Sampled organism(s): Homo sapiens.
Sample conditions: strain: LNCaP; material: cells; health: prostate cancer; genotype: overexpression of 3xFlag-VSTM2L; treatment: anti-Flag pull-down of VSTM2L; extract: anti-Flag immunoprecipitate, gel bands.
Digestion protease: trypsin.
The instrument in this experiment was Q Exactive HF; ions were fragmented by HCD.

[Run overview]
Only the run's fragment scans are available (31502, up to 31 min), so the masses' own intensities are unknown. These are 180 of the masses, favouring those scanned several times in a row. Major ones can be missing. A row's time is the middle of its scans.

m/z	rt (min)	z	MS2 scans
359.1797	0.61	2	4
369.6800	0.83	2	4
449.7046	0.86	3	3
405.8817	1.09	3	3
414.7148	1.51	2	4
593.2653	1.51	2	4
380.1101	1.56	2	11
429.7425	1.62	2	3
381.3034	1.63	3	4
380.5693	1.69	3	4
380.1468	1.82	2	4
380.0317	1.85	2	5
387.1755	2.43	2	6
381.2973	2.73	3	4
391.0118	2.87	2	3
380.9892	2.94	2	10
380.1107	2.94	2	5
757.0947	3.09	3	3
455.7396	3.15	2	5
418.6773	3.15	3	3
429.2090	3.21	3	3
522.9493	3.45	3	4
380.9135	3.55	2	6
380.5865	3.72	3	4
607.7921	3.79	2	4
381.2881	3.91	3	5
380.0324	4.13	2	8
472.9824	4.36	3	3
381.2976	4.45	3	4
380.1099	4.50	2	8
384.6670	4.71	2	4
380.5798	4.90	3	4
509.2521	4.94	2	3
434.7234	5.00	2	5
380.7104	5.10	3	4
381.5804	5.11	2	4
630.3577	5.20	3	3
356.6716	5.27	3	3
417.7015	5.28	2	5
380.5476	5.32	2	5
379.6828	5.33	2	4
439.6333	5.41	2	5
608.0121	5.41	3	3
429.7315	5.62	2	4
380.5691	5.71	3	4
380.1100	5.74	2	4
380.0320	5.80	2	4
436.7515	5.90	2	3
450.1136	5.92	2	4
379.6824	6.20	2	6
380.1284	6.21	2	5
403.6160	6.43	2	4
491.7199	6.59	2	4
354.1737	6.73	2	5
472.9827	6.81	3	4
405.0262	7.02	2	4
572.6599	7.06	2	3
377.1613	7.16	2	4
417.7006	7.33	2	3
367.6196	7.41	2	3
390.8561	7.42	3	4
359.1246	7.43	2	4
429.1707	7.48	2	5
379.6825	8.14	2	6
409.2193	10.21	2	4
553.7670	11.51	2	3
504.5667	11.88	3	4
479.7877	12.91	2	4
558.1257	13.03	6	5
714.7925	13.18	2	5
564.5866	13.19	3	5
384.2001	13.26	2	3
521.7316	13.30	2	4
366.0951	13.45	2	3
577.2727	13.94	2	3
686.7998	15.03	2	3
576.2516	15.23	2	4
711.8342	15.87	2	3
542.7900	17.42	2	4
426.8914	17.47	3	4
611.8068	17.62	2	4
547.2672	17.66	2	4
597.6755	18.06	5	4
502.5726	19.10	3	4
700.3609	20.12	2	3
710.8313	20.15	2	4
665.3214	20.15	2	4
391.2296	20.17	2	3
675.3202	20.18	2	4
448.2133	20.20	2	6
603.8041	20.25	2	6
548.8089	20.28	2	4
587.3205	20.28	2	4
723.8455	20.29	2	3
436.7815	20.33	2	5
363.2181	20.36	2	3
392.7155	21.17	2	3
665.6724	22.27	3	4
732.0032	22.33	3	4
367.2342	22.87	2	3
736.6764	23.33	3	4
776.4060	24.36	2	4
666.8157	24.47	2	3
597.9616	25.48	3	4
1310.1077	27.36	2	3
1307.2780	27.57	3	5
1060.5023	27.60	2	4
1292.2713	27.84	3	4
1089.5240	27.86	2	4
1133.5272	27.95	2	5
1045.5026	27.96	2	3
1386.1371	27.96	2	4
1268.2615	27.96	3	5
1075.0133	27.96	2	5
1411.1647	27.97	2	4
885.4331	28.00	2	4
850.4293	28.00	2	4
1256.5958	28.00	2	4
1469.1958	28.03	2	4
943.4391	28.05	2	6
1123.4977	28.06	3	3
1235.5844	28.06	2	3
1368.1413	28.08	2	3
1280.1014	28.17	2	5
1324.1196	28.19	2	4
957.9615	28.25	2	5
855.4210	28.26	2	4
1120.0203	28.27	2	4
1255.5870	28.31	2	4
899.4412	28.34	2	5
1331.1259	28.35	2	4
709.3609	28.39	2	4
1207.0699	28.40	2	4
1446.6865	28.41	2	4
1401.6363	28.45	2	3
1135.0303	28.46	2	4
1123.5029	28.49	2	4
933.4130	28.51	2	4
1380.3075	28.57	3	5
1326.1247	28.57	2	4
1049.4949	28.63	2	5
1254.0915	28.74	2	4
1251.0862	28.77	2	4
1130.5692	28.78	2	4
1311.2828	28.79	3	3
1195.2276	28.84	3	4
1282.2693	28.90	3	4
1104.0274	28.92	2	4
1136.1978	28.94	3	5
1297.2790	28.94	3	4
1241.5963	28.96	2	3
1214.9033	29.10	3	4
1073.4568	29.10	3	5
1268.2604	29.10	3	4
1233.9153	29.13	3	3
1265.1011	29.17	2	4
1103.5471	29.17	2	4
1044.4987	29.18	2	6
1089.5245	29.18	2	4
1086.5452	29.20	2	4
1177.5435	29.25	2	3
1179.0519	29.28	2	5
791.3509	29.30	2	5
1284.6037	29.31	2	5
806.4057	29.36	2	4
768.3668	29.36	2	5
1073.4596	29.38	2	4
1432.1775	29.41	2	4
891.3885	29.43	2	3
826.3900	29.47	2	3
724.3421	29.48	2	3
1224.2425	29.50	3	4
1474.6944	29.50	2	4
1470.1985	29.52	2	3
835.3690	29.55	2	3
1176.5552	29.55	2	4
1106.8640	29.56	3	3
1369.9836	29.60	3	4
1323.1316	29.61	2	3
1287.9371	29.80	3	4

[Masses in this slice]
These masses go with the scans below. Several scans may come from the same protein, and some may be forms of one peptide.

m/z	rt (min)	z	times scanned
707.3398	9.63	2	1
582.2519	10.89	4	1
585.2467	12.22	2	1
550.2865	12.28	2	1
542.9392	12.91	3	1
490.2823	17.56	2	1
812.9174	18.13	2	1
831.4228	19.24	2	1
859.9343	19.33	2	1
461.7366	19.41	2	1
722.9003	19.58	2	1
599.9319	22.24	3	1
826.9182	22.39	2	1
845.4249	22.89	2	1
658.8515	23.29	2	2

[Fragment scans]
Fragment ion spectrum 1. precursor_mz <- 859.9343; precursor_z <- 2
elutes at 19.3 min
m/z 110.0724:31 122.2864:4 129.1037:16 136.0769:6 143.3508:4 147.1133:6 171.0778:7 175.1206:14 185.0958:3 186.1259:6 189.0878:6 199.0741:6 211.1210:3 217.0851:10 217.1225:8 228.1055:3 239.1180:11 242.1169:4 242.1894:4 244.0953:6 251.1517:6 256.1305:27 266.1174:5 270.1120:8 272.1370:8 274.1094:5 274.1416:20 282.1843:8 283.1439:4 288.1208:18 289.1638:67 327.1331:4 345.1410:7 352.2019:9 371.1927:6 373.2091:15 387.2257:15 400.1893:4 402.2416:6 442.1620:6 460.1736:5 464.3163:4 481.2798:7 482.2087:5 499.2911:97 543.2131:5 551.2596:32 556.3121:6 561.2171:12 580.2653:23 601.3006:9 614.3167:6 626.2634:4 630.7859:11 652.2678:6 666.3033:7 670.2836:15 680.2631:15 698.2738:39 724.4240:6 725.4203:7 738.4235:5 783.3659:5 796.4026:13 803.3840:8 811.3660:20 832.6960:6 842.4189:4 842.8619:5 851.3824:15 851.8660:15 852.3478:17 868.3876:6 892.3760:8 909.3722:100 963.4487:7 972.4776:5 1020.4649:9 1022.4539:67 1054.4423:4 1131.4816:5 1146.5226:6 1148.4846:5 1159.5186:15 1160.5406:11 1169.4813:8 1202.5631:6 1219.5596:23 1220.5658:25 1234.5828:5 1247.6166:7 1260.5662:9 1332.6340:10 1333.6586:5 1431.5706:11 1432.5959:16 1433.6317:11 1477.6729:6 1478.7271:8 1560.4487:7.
Proposed sequence: unassigned

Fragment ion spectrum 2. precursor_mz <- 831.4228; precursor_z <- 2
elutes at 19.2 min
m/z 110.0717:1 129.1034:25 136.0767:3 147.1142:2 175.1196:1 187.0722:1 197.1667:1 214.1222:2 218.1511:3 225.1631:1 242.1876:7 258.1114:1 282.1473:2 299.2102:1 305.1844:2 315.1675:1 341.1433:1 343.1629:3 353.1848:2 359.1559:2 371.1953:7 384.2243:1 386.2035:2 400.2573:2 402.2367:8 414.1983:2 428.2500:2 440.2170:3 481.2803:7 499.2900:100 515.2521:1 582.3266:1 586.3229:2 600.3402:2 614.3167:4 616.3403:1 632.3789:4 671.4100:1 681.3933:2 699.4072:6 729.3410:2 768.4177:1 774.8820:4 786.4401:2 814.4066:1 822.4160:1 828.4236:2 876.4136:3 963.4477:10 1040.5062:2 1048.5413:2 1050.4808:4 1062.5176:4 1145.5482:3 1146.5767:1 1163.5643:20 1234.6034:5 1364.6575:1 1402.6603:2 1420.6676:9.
Proposed sequence: LKGEATVSFDDPPSAK [confident]
Peaks accounted for:
147.1142  y1
218.1511  y2
305.1844  y3
402.2367  y4
614.3167  y6
729.3410  y7
876.4136  y8
963.4477  y9
1062.5176  y10
1234.6034  y12
1420.6676  y14
774.8820  y15++
242.1876  b2
299.2102  b3
428.2500  b4
499.2900  b5
600.3402  b6
699.4072  b7
786.4401  b8
1048.5413  b10
1163.5643  b11
129.1034  y1-H2O
384.2243  y4-H2O
1402.6603  y14-H2O
225.1631  b2-NH3
481.2803  b5-H2O
582.3266  b6-H2O
681.3933  b7-H2O
1145.5482  b11-H2O
400.2573  a4
671.4100  a7
822.4160  precursor-H2O++
187.0722  int(GE)
258.1114  int(GEA)
282.1473  int(PPS)
315.1675  int(KGE)
353.1848  int(PPSA)
359.1559  int(GEAT)
386.2035  int(KGEA)

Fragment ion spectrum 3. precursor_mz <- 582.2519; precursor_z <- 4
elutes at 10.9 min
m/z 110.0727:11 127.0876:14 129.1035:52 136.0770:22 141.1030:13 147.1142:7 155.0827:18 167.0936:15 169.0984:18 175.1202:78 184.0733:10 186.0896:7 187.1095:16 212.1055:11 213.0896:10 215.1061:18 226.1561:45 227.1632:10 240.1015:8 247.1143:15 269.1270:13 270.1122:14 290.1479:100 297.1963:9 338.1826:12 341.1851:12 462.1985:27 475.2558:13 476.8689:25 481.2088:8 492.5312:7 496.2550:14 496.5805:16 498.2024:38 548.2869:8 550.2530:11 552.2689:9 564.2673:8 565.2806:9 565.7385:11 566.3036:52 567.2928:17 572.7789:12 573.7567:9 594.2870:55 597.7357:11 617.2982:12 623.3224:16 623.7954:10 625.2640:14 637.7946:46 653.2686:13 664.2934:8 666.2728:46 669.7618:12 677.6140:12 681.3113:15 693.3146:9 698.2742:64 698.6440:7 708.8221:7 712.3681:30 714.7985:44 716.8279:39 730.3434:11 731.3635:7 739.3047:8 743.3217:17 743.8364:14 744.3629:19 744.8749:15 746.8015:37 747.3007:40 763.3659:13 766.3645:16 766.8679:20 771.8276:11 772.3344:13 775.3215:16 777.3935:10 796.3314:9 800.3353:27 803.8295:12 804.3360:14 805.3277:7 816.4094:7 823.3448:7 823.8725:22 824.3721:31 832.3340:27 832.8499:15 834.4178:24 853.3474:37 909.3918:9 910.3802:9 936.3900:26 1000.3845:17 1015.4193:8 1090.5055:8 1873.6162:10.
Proposed sequence: APKPDGPGGGPGGSH(+57.02)M(+15.99)GGNYGDDR [likely]
Peaks accounted for:
175.1202  y1
290.1479  y2
462.1985  y4
625.2640  y5
739.3047  y6
796.3314  y7
853.3474  y8
1000.3845  y9
597.7357  y10++
669.7618  y12++
698.2742  y13++
746.8015  y14++
498.2024  y14+++
775.3215  y15++
803.8295  y16++
832.3340  y17++
1015.4193  y21++
169.0984  b2
297.1963  b3
566.3036  b6
777.3935  b9
834.4178  b10
936.3900  y9-CH4SO
565.7385  y10-CH4SO++
666.2728  y13-CH4SO++
714.7985  y14-CH4SO++
771.8276  y16-CH4SO++
800.3353  y17-CH4SO++
548.2869  b6-H2O
816.4094  b10-H2O
141.1030  a2
212.1055  int(GPG)
269.1270  int(GPGG)
270.1122  int(PDG)
341.1851  int(KPD)
481.2088  int(PDGPGG)
110.0727  immonium H
136.0770  immonium Y
747.3007  y14++ isotope
772.3344  y16-CH4SO++ isotope
804.3360  y16++ isotope

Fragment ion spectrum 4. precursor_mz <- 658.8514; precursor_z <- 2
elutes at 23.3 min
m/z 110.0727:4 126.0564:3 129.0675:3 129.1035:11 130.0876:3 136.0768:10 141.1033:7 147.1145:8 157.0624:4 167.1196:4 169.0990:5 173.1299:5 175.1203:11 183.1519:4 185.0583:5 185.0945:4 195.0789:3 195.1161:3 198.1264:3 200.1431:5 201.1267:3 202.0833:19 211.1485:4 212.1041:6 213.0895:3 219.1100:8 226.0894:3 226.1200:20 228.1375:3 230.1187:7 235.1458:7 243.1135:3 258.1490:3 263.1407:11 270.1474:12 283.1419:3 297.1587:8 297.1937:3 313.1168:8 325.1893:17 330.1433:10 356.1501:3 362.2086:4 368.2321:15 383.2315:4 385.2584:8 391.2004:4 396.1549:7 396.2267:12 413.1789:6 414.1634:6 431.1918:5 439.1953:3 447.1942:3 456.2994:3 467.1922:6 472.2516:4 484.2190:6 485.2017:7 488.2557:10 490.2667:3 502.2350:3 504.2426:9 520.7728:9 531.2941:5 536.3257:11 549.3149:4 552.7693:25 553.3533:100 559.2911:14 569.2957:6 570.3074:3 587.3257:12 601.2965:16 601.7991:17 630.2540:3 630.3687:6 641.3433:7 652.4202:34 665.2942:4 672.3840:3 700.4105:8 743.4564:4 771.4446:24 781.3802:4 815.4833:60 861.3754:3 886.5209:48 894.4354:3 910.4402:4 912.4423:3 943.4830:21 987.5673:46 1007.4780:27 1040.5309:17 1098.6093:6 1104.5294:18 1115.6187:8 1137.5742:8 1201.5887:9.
Proposed sequence: SNQTAYVPAPLR [confident]
Peaks accounted for:
175.1203  y1
385.2584  y3
456.2994  y4
553.3533  y5
652.4202  y6
815.4833  y7
886.5209  y8
987.5673  y9
202.0833  b2
330.1433  b3
431.1918  b4
665.2942  b6
368.2321  y3-NH3
536.3257  y5-NH3
1098.6093  y10-NH3
549.3149  y10-H2O++
185.0583  b2-NH3
313.1168  b3-NH3
413.1789  b4-H2O
414.1634  b4-NH3
484.2190  b5-H2O
485.2017  b5-NH3
141.1033  int(PA-CO)
169.0990  int(PA)
235.1458  int(YV-CO)
263.1407  int(YV)
136.0768  immonium Y

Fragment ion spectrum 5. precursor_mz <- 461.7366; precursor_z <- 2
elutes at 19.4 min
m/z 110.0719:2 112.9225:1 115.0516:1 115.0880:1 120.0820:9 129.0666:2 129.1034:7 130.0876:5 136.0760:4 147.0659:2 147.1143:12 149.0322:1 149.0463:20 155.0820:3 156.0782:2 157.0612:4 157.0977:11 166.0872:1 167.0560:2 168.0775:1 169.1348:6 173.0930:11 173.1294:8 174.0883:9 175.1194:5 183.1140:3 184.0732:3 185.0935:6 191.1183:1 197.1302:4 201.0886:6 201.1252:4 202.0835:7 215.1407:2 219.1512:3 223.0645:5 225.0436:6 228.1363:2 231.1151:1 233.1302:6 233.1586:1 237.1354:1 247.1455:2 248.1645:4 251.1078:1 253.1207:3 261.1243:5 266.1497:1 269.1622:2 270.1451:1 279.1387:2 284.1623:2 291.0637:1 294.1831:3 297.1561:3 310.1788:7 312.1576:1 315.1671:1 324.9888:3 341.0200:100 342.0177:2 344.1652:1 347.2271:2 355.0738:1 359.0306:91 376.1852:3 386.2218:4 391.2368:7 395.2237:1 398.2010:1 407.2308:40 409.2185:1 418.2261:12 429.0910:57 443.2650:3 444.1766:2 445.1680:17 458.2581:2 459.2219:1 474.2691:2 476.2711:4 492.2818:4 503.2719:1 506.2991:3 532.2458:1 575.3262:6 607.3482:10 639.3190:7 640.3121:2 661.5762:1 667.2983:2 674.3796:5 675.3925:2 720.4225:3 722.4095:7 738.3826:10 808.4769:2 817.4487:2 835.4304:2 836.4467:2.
Proposed sequence: SPVM(+15.99)TPFK [probable]
Peaks accounted for:
147.1143  y1
294.1831  y2
391.2368  y3
492.2818  y4
639.3190  y5
738.3826  y6
418.2261  y7++
185.0935  b2
284.1623  b3
532.2458  b5
129.1034  y1-H2O
130.0876  y1-NH3
474.2691  y4-H2O
575.3262  y5-CH4SO
409.2185  y7-H2O++
266.1497  b3-H2O
157.0977  a2
120.0820  immonium F

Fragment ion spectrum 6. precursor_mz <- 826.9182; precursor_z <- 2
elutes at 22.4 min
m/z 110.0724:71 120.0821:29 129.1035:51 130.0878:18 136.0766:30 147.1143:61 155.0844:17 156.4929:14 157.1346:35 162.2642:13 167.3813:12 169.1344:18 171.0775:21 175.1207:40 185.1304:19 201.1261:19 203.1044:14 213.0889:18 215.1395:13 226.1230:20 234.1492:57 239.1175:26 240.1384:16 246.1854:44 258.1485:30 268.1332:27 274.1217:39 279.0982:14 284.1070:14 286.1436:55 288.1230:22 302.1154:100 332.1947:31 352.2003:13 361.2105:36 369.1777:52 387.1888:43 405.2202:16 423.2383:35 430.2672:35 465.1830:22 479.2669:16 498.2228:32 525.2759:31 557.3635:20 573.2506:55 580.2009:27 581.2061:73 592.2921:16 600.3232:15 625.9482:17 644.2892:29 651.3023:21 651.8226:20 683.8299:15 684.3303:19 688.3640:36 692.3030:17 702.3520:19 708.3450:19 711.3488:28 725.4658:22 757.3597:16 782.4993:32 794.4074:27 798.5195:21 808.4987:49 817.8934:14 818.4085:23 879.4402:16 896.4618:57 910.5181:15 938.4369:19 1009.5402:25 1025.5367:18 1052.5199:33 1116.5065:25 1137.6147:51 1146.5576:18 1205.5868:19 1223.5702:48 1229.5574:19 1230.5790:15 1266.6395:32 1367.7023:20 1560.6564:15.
Proposed sequence: (+27.99)-GSLTEGALAHSGNPVSK [probable]
Peaks accounted for:
147.1143  y1
234.1492  y2
430.2672  y4
688.3640  y7
896.4618  y9
1009.5402  y10
1137.6147  y12
1266.6395  y13
1367.7023  y14
286.1436  b3
387.1888  b4
573.2506  b6
644.2892  b7
757.3597  b8
1052.5199  b11
1223.5702  b13
129.1035  y1-H2O
130.0878  y1-NH3
879.4402  y9-NH3
268.1332  b3-H2O
369.1777  b4-H2O
498.2228  b5-H2O
258.1485  a3
818.4085  precursor-NH3++
110.0724  immonium H

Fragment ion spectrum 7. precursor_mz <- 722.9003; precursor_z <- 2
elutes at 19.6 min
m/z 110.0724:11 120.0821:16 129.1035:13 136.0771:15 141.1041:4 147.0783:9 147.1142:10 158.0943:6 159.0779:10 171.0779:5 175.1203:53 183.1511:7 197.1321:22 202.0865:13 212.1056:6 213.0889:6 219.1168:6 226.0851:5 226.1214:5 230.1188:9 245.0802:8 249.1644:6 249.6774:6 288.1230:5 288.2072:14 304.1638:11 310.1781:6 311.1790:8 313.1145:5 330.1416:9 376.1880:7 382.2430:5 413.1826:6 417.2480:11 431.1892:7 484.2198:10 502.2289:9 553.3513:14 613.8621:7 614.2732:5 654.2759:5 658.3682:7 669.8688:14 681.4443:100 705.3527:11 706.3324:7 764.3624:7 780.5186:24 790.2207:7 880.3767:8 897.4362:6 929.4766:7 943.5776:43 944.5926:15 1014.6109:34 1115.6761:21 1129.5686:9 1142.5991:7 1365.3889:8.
Relative to scan 4, the neutral mass is about 128.10 Da heavier. Recurring here: that scan's b2, b3 and b4. Shifted by that mass: scan 4's y5 to 681.4443 (y6 here), y6 to 780.5186 (y7 here), y7 to 943.5776 (y8 here), y8 to 1014.6109 (y9 here), y9 to 1115.6761 (y10 here).
Proposed sequence: SNQTAYVPAPLRK [confident]
Peaks accounted for:
147.1142  y1
681.4443  y6
780.5186  y7
943.5776  y8
1014.6109  y9
1115.6761  y10
202.0865  b2
330.1416  b3
431.1892  b4
502.2289  b5
764.3624  b7
1142.5991  b11
129.1035  y1-H2O
382.2430  y7-NH3++
613.8621  y11-NH3++
313.1145  b3-NH3
413.1826  b4-H2O
484.2198  b5-H2O
136.0771  immonium Y

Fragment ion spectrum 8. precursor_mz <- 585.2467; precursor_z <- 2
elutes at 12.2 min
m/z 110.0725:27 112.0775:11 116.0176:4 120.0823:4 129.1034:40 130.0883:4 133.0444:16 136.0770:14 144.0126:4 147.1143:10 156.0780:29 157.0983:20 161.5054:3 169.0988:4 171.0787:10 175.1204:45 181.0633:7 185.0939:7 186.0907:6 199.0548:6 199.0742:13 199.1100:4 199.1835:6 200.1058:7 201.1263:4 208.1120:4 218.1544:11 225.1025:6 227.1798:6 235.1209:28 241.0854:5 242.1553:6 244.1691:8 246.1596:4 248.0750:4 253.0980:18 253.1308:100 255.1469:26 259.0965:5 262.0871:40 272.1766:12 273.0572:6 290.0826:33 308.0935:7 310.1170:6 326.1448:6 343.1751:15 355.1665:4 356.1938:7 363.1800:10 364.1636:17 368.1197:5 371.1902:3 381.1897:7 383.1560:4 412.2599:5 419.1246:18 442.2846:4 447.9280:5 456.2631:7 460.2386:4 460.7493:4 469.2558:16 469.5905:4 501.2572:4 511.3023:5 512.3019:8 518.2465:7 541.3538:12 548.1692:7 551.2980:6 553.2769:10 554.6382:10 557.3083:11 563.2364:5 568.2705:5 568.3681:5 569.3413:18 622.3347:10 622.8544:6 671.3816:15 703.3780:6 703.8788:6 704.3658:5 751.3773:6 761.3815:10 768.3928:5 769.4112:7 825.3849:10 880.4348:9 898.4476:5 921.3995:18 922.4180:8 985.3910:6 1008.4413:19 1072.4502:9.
Proposed sequence: C(+57.02)EEEAAVQPH [confident]
Peaks accounted for:
156.0780  y1
253.1308  y2
381.1897  y3
551.2980  y5
622.3347  y6
751.3773  y7
290.0826  b2
419.1246  b3
548.1692  b4
235.1209  y2-H2O
363.1800  y3-H2O
364.1636  y3-NH3
133.0444  a1
262.0871  a2
110.0725  immonium H

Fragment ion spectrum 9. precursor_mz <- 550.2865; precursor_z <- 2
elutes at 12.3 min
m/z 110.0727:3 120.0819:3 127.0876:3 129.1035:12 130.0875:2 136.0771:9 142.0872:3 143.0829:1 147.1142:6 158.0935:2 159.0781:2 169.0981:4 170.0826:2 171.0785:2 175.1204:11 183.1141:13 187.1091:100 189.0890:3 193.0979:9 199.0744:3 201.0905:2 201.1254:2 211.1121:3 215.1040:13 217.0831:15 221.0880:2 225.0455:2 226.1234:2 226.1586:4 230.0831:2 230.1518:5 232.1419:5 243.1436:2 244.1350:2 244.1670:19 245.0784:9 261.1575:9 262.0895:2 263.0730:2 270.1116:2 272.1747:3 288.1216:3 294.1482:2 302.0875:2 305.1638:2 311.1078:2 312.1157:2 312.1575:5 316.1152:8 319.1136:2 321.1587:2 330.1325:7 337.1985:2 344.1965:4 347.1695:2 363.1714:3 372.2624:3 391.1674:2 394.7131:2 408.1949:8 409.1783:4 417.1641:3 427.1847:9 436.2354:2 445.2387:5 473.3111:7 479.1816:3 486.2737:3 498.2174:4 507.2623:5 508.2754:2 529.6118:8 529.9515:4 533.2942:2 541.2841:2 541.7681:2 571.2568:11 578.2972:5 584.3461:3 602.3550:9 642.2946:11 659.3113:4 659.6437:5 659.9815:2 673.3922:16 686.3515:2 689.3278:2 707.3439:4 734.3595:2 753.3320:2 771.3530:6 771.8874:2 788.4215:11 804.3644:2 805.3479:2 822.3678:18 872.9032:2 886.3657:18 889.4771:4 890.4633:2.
Proposed sequence: (-17.03)-QVTDAETKPK [confident]
Peaks accounted for:
147.1142  y1
244.1670  y2
372.2624  y3
473.3111  y4
602.3550  y5
673.3922  y6
337.1985  y6++
788.4215  y7
394.7131  y7++
445.2387  y8++
211.1121  b2
312.1575  b3
427.1847  b4
498.2174  b5
129.1035  y1-H2O
130.0875  y1-NH3
226.1586  y2-H2O
584.3461  y5-H2O
436.2354  y8-H2O++
193.0979  b2-H2O
294.1482  b3-H2O
409.1783  b4-H2O
183.1141  a2
541.2841  precursor-H2O++
270.1116  int(TDA-H2O)
288.1216  int(TDA)
316.1152  int(DAE)
417.1641  int(TDAE)
Probably mixed in: DVDEAYM(+15.99)NK [z=2] - b2 215.1040, y2 261.1575, b3 330.1325, y3 408.1949, y4 571.2568, y5 642.2946, y7 886.3657

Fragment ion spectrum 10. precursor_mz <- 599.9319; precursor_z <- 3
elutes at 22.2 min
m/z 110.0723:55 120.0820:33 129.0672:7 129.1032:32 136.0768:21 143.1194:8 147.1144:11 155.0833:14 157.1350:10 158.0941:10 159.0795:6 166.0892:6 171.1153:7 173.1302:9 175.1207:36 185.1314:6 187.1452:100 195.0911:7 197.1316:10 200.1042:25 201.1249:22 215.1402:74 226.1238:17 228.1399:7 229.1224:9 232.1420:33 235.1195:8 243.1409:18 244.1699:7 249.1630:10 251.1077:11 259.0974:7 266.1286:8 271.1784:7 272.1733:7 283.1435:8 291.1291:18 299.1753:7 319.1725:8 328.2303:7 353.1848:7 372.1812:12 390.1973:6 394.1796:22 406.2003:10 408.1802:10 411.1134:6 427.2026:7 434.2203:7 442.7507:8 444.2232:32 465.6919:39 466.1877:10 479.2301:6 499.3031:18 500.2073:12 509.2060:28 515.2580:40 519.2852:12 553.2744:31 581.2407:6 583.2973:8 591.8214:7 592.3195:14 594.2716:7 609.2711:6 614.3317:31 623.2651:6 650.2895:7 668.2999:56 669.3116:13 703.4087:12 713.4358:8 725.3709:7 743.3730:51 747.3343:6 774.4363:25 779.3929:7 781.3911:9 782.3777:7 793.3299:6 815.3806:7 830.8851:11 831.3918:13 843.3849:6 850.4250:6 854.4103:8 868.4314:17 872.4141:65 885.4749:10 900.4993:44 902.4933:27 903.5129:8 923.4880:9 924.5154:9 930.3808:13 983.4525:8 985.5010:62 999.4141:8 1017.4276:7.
Proposed sequence: HGRDDSFDSLDSFGSR [confident]
Peaks accounted for:
175.1207  y1
319.1725  y3
553.2744  y5
668.2999  y6
781.3911  y7
868.4314  y8
983.4525  y9
609.2711  y11++
830.8851  y15++
195.0911  b2
581.2407  b5
291.1291  b5++
408.1802  b7++
930.3808  b8
465.6919  b8++
1017.4276  b9
509.2060  b9++
623.2651  b11++
158.0941  y1-NH3
650.2895  y6-H2O
850.4250  y8-H2O
999.4141  b9-H2O
500.2073  b9-H2O++
594.2716  precursor-NH3+++
110.0723  immonium H
120.0820  immonium F
831.3918  y15++ isotope

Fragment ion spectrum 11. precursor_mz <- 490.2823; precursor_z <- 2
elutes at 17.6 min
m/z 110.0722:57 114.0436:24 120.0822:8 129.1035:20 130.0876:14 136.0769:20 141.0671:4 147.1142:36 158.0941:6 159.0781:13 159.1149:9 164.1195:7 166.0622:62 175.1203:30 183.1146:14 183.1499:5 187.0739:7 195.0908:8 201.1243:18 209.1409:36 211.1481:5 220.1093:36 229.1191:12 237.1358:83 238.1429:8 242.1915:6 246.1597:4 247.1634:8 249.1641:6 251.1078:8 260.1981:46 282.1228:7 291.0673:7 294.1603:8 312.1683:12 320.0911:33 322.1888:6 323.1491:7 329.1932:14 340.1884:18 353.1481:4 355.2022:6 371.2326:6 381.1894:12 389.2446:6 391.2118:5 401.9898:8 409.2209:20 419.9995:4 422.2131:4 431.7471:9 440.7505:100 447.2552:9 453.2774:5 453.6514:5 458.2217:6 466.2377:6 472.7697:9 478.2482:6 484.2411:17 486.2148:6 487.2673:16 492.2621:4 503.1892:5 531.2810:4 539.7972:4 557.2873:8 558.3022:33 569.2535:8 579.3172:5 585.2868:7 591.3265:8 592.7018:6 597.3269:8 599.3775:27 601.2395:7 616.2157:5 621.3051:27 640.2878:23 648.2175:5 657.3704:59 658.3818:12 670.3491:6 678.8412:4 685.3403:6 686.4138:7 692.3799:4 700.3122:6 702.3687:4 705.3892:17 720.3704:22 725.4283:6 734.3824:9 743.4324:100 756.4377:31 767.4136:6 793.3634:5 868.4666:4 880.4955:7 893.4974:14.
Proposed sequence: VHGSPLELK [confident]
Peaks accounted for:
147.1142  y1
260.1981  y2
389.2446  y3
599.3775  y5
686.4138  y6
743.4324  y7
880.4955  y8
440.7505  y8++
237.1358  b2
294.1603  b3
381.1894  b4
478.2482  b5
591.3265  b6
720.3704  b7
129.1035  y1-H2O
130.0876  y1-NH3
371.2326  y3-H2O
725.4283  y7-H2O
431.7471  y8-H2O++
702.3687  b7-H2O
209.1409  a2
692.3799  a7
282.1228  int(HGS)
340.1884  int(PLE)
355.2022  int(GSPL)
110.0722  immonium H
Probably mixed in: LDYGQHVVAGTPGR [z=3] - y1 175.1203, b2 229.1191, y3 329.1932, y5 487.2673, y6 558.3022, y7 657.3704, y8 756.4377, y9 893.4974

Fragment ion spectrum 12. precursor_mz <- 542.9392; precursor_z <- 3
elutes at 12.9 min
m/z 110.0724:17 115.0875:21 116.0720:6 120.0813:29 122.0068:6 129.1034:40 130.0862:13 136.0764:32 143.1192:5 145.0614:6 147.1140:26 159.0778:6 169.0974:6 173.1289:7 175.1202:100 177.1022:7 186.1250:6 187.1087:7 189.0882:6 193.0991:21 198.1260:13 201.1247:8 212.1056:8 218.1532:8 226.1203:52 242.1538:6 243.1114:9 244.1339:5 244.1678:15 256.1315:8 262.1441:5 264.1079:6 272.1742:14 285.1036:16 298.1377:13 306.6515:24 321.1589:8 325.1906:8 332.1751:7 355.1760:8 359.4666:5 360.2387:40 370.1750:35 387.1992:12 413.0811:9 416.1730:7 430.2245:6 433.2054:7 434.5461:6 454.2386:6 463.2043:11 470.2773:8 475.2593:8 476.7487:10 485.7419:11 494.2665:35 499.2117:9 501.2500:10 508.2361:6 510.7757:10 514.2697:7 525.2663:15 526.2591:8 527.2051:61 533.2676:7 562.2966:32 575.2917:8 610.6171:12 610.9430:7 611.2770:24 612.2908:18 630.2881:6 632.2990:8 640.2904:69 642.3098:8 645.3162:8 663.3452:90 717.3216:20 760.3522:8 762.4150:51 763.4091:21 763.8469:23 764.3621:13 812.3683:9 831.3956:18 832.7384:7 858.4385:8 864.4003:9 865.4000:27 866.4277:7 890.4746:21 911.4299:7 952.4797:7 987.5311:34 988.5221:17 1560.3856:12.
Proposed sequence: M(+15.99)HNQIPQVTSDGKR [confident]
Peaks accounted for:
175.1202  y1
360.2387  y3
475.2593  y4
562.2966  y5
663.3452  y6
332.1751  y6++
762.4150  y7
890.4746  y8
987.5311  y9
494.2665  y9++
285.1036  b2
527.2051  b4
264.1079  b4++
640.2904  b5
865.4000  b7
433.2054  b7++
533.2676  b9++
463.2043  b4-CH4SO
499.2117  a4
173.1289  int(VT-CO)
186.1250  int(GK)
189.0882  int(TS)
198.1260  int(PQ-CO)
201.1247  int(VT)
226.1203  int(PQ)
243.1114  int(NQ)
325.1906  int(PQV)
110.0724  immonium H

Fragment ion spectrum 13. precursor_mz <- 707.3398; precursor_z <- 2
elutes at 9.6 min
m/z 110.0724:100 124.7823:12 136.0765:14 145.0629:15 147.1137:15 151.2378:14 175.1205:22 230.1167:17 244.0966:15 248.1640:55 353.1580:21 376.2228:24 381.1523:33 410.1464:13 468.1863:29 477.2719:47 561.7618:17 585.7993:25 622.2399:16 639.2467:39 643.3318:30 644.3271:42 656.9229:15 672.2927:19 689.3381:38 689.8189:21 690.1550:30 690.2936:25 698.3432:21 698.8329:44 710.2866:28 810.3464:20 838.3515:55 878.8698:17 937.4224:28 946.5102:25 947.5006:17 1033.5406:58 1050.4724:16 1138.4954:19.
Proposed sequence: (+27.99)-SQHSGNAQVTQTK [likely]; S(+27.99)QHSGNAQVTQTK [unlikely]
Peaks accounted for, assuming the first:
147.1137  y1
248.1640  y2
376.2228  y3
477.2719  y4
946.5102  y9
1033.5406  y10
585.7993  y11++
244.0966  b2
381.1523  b3
468.1863  b4
639.2467  b6
710.2866  b7
838.3515  b8
937.4224  b9
622.2399  b6-NH3
353.1580  a3
698.3432  precursor-H2O++
698.8329  precursor-NH3++
145.0629  int(SG)
230.1167  int(TQ)
110.0724  immonium H

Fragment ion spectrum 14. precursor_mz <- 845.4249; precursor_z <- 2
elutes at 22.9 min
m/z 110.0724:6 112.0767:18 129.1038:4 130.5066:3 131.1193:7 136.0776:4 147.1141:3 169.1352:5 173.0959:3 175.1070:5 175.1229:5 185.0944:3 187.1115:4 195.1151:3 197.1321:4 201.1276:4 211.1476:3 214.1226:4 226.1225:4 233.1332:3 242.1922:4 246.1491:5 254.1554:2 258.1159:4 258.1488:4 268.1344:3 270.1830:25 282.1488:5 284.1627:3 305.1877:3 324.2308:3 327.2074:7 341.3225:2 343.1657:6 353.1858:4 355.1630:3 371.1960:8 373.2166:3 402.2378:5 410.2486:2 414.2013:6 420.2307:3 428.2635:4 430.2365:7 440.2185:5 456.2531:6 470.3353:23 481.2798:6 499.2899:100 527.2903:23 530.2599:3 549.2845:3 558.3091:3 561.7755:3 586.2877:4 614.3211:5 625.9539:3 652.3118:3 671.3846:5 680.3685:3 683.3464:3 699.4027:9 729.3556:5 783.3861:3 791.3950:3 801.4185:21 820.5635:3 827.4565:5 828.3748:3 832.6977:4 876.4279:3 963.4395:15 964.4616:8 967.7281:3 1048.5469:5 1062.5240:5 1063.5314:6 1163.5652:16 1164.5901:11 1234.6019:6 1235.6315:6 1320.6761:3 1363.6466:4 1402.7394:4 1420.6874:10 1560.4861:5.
Relative to scan 2, this peptide measures about 28.00 Da heavier. Shared peaks include scan 2's y4, y6, y7, y8, y9, y10, y12 and y14. Shifted by that mass: scan 2's b3 to 327.2074, b4 to 456.2531, b5 to 527.2903.
Proposed sequence: LK(+27.99)GEATVSFDDPPSAK [likely]; (+27.99)-LKGEATVSFDDPPSAK [unlikely]
Peaks accounted for, assuming the first:
147.1141  y1
305.1877  y3
402.2378  y4
499.2899  y5
614.3211  y6
729.3556  y7
876.4279  y8
963.4395  y9
1062.5240  y10
1163.5652  y11
1234.6019  y12
1363.6466  y13
1420.6874  y14
270.1830  b2
327.2074  b3
456.2531  b4
527.2903  b5
129.1038  y1-H2O
201.1276  y2-NH3
481.2798  y5-H2O
530.2599  b10-NH3++
242.1922  a2
185.0944  int(PS)
187.1115  int(VS)
195.1151  int(PP)
214.1226  int(K(+27.99)G)
282.1488  int(PPS)
343.1657  int(K(+27.99)GE)
353.1858  int(PPSA)
414.2013  int(K(+27.99)GEA)
1063.5314  y10 isotope

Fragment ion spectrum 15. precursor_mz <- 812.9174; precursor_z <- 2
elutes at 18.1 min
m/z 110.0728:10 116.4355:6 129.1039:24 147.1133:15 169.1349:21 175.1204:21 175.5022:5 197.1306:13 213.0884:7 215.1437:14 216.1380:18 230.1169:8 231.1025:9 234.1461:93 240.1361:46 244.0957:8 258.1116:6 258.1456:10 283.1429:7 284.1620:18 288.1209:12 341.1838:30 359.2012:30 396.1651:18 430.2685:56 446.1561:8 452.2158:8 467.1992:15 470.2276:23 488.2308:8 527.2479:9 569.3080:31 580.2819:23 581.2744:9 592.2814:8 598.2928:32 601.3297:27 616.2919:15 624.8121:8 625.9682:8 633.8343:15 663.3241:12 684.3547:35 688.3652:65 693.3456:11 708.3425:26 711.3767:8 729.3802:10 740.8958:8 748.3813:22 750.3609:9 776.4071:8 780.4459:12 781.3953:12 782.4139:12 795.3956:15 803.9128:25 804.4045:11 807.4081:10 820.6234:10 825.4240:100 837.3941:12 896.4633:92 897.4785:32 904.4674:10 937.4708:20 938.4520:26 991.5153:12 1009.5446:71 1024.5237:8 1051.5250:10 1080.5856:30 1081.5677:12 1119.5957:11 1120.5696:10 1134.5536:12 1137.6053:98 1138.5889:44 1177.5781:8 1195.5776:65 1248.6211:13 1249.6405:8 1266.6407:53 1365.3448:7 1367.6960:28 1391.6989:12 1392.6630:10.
Against scan 6, the neutral mass is about 28.00 Da lighter. Recurring here: scan 6's y2, y4, y7, y9, y10, y12, y13 and y14. Moved by the same mass: that scan's b3 to 258.1456, b7 to 616.2919, b13 to 1195.5776.
Proposed sequence: GSLTEGALAHSGNPVSK [confident]
Peaks accounted for:
147.1133  y1
234.1461  y2
430.2685  y4
601.3297  y6
688.3652  y7
825.4240  y8
896.4633  y9
1009.5446  y10
1080.5856  y11
1137.6053  y12
569.3080  y12++
1266.6407  y13
633.8343  y13++
1367.6960  y14
684.3547  y14++
740.8958  y15++
258.1456  b3
488.2308  b5
616.2919  b7
729.3802  b8
937.4708  b10
1195.5776  b13
598.2928  b13++
1391.6989  b15
129.1039  y1-H2O
216.1380  y2-H2O
807.4081  y8-H2O
1119.5957  y12-H2O
1120.5696  y12-NH3
240.1361  b3-H2O
341.1838  b4-H2O
470.2276  b5-H2O
527.2479  b6-H2O
711.3767  b8-H2O
782.4139  b9-H2O
1177.5781  b13-H2O
803.9128  precursor-H2O++
804.4045  precursor-NH3++
169.1349  int(PV-CO)
197.1306  int(PV)
258.1116  int(EGA)
284.1620  int(PVS)
288.1209  int(TEG)
396.1651  int(HSGN)
110.0728  immonium H

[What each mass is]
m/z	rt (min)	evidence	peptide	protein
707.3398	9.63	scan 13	(+27.99)-SQHSGNAQVTQTK (site uncertain)	DDX1
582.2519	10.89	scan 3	APKPDGPGGGPGGSH(+57.02)M(+15.99)GGNYGDDR (uncertain)	FUS, if the peptide is right
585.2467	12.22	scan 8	C(+57.02)EEEAAVQPH	LIMCH1
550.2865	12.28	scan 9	(-17.03)-QVTDAETKPK	BUB3
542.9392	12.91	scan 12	M(+15.99)HNQIPQVTSDGKR	DDX1
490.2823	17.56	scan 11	VHGSPLELK	LIMCH1
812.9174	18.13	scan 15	GSLTEGALAHSGNPVSK	LIMCH1
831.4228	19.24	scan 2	LKGEATVSFDDPPSAK	FUS
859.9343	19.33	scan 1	unassigned	-
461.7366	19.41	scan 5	SPVM(+15.99)TPFK	a variant or close relative of LIMCH1
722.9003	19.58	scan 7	SNQTAYVPAPLRK	LIMCH1
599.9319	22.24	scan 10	HGRDDSFDSLDSFGSR	LIMCH1
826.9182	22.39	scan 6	(+27.99)-GSLTEGALAHSGNPVSK	LIMCH1
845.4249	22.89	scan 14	LK(+27.99)GEATVSFDDPPSAK (site uncertain)	FUS
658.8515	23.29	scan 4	SNQTAYVPAPLR	LIMCH1

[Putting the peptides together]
- Scans 4, 5, 6, 7, 8, 10, 11 and 15: 7 peptides of LIM and calponin homology domains-containing protein 1 (LIMCH1, Q9UPQ0) or of its close relatives.
- Scans 12 and 13: 2 peptides of ATP-dependent RNA helicase DDX1 (DDX1, Q92499). These scans cover residues 269-281 and 387-400 of its 740 residues.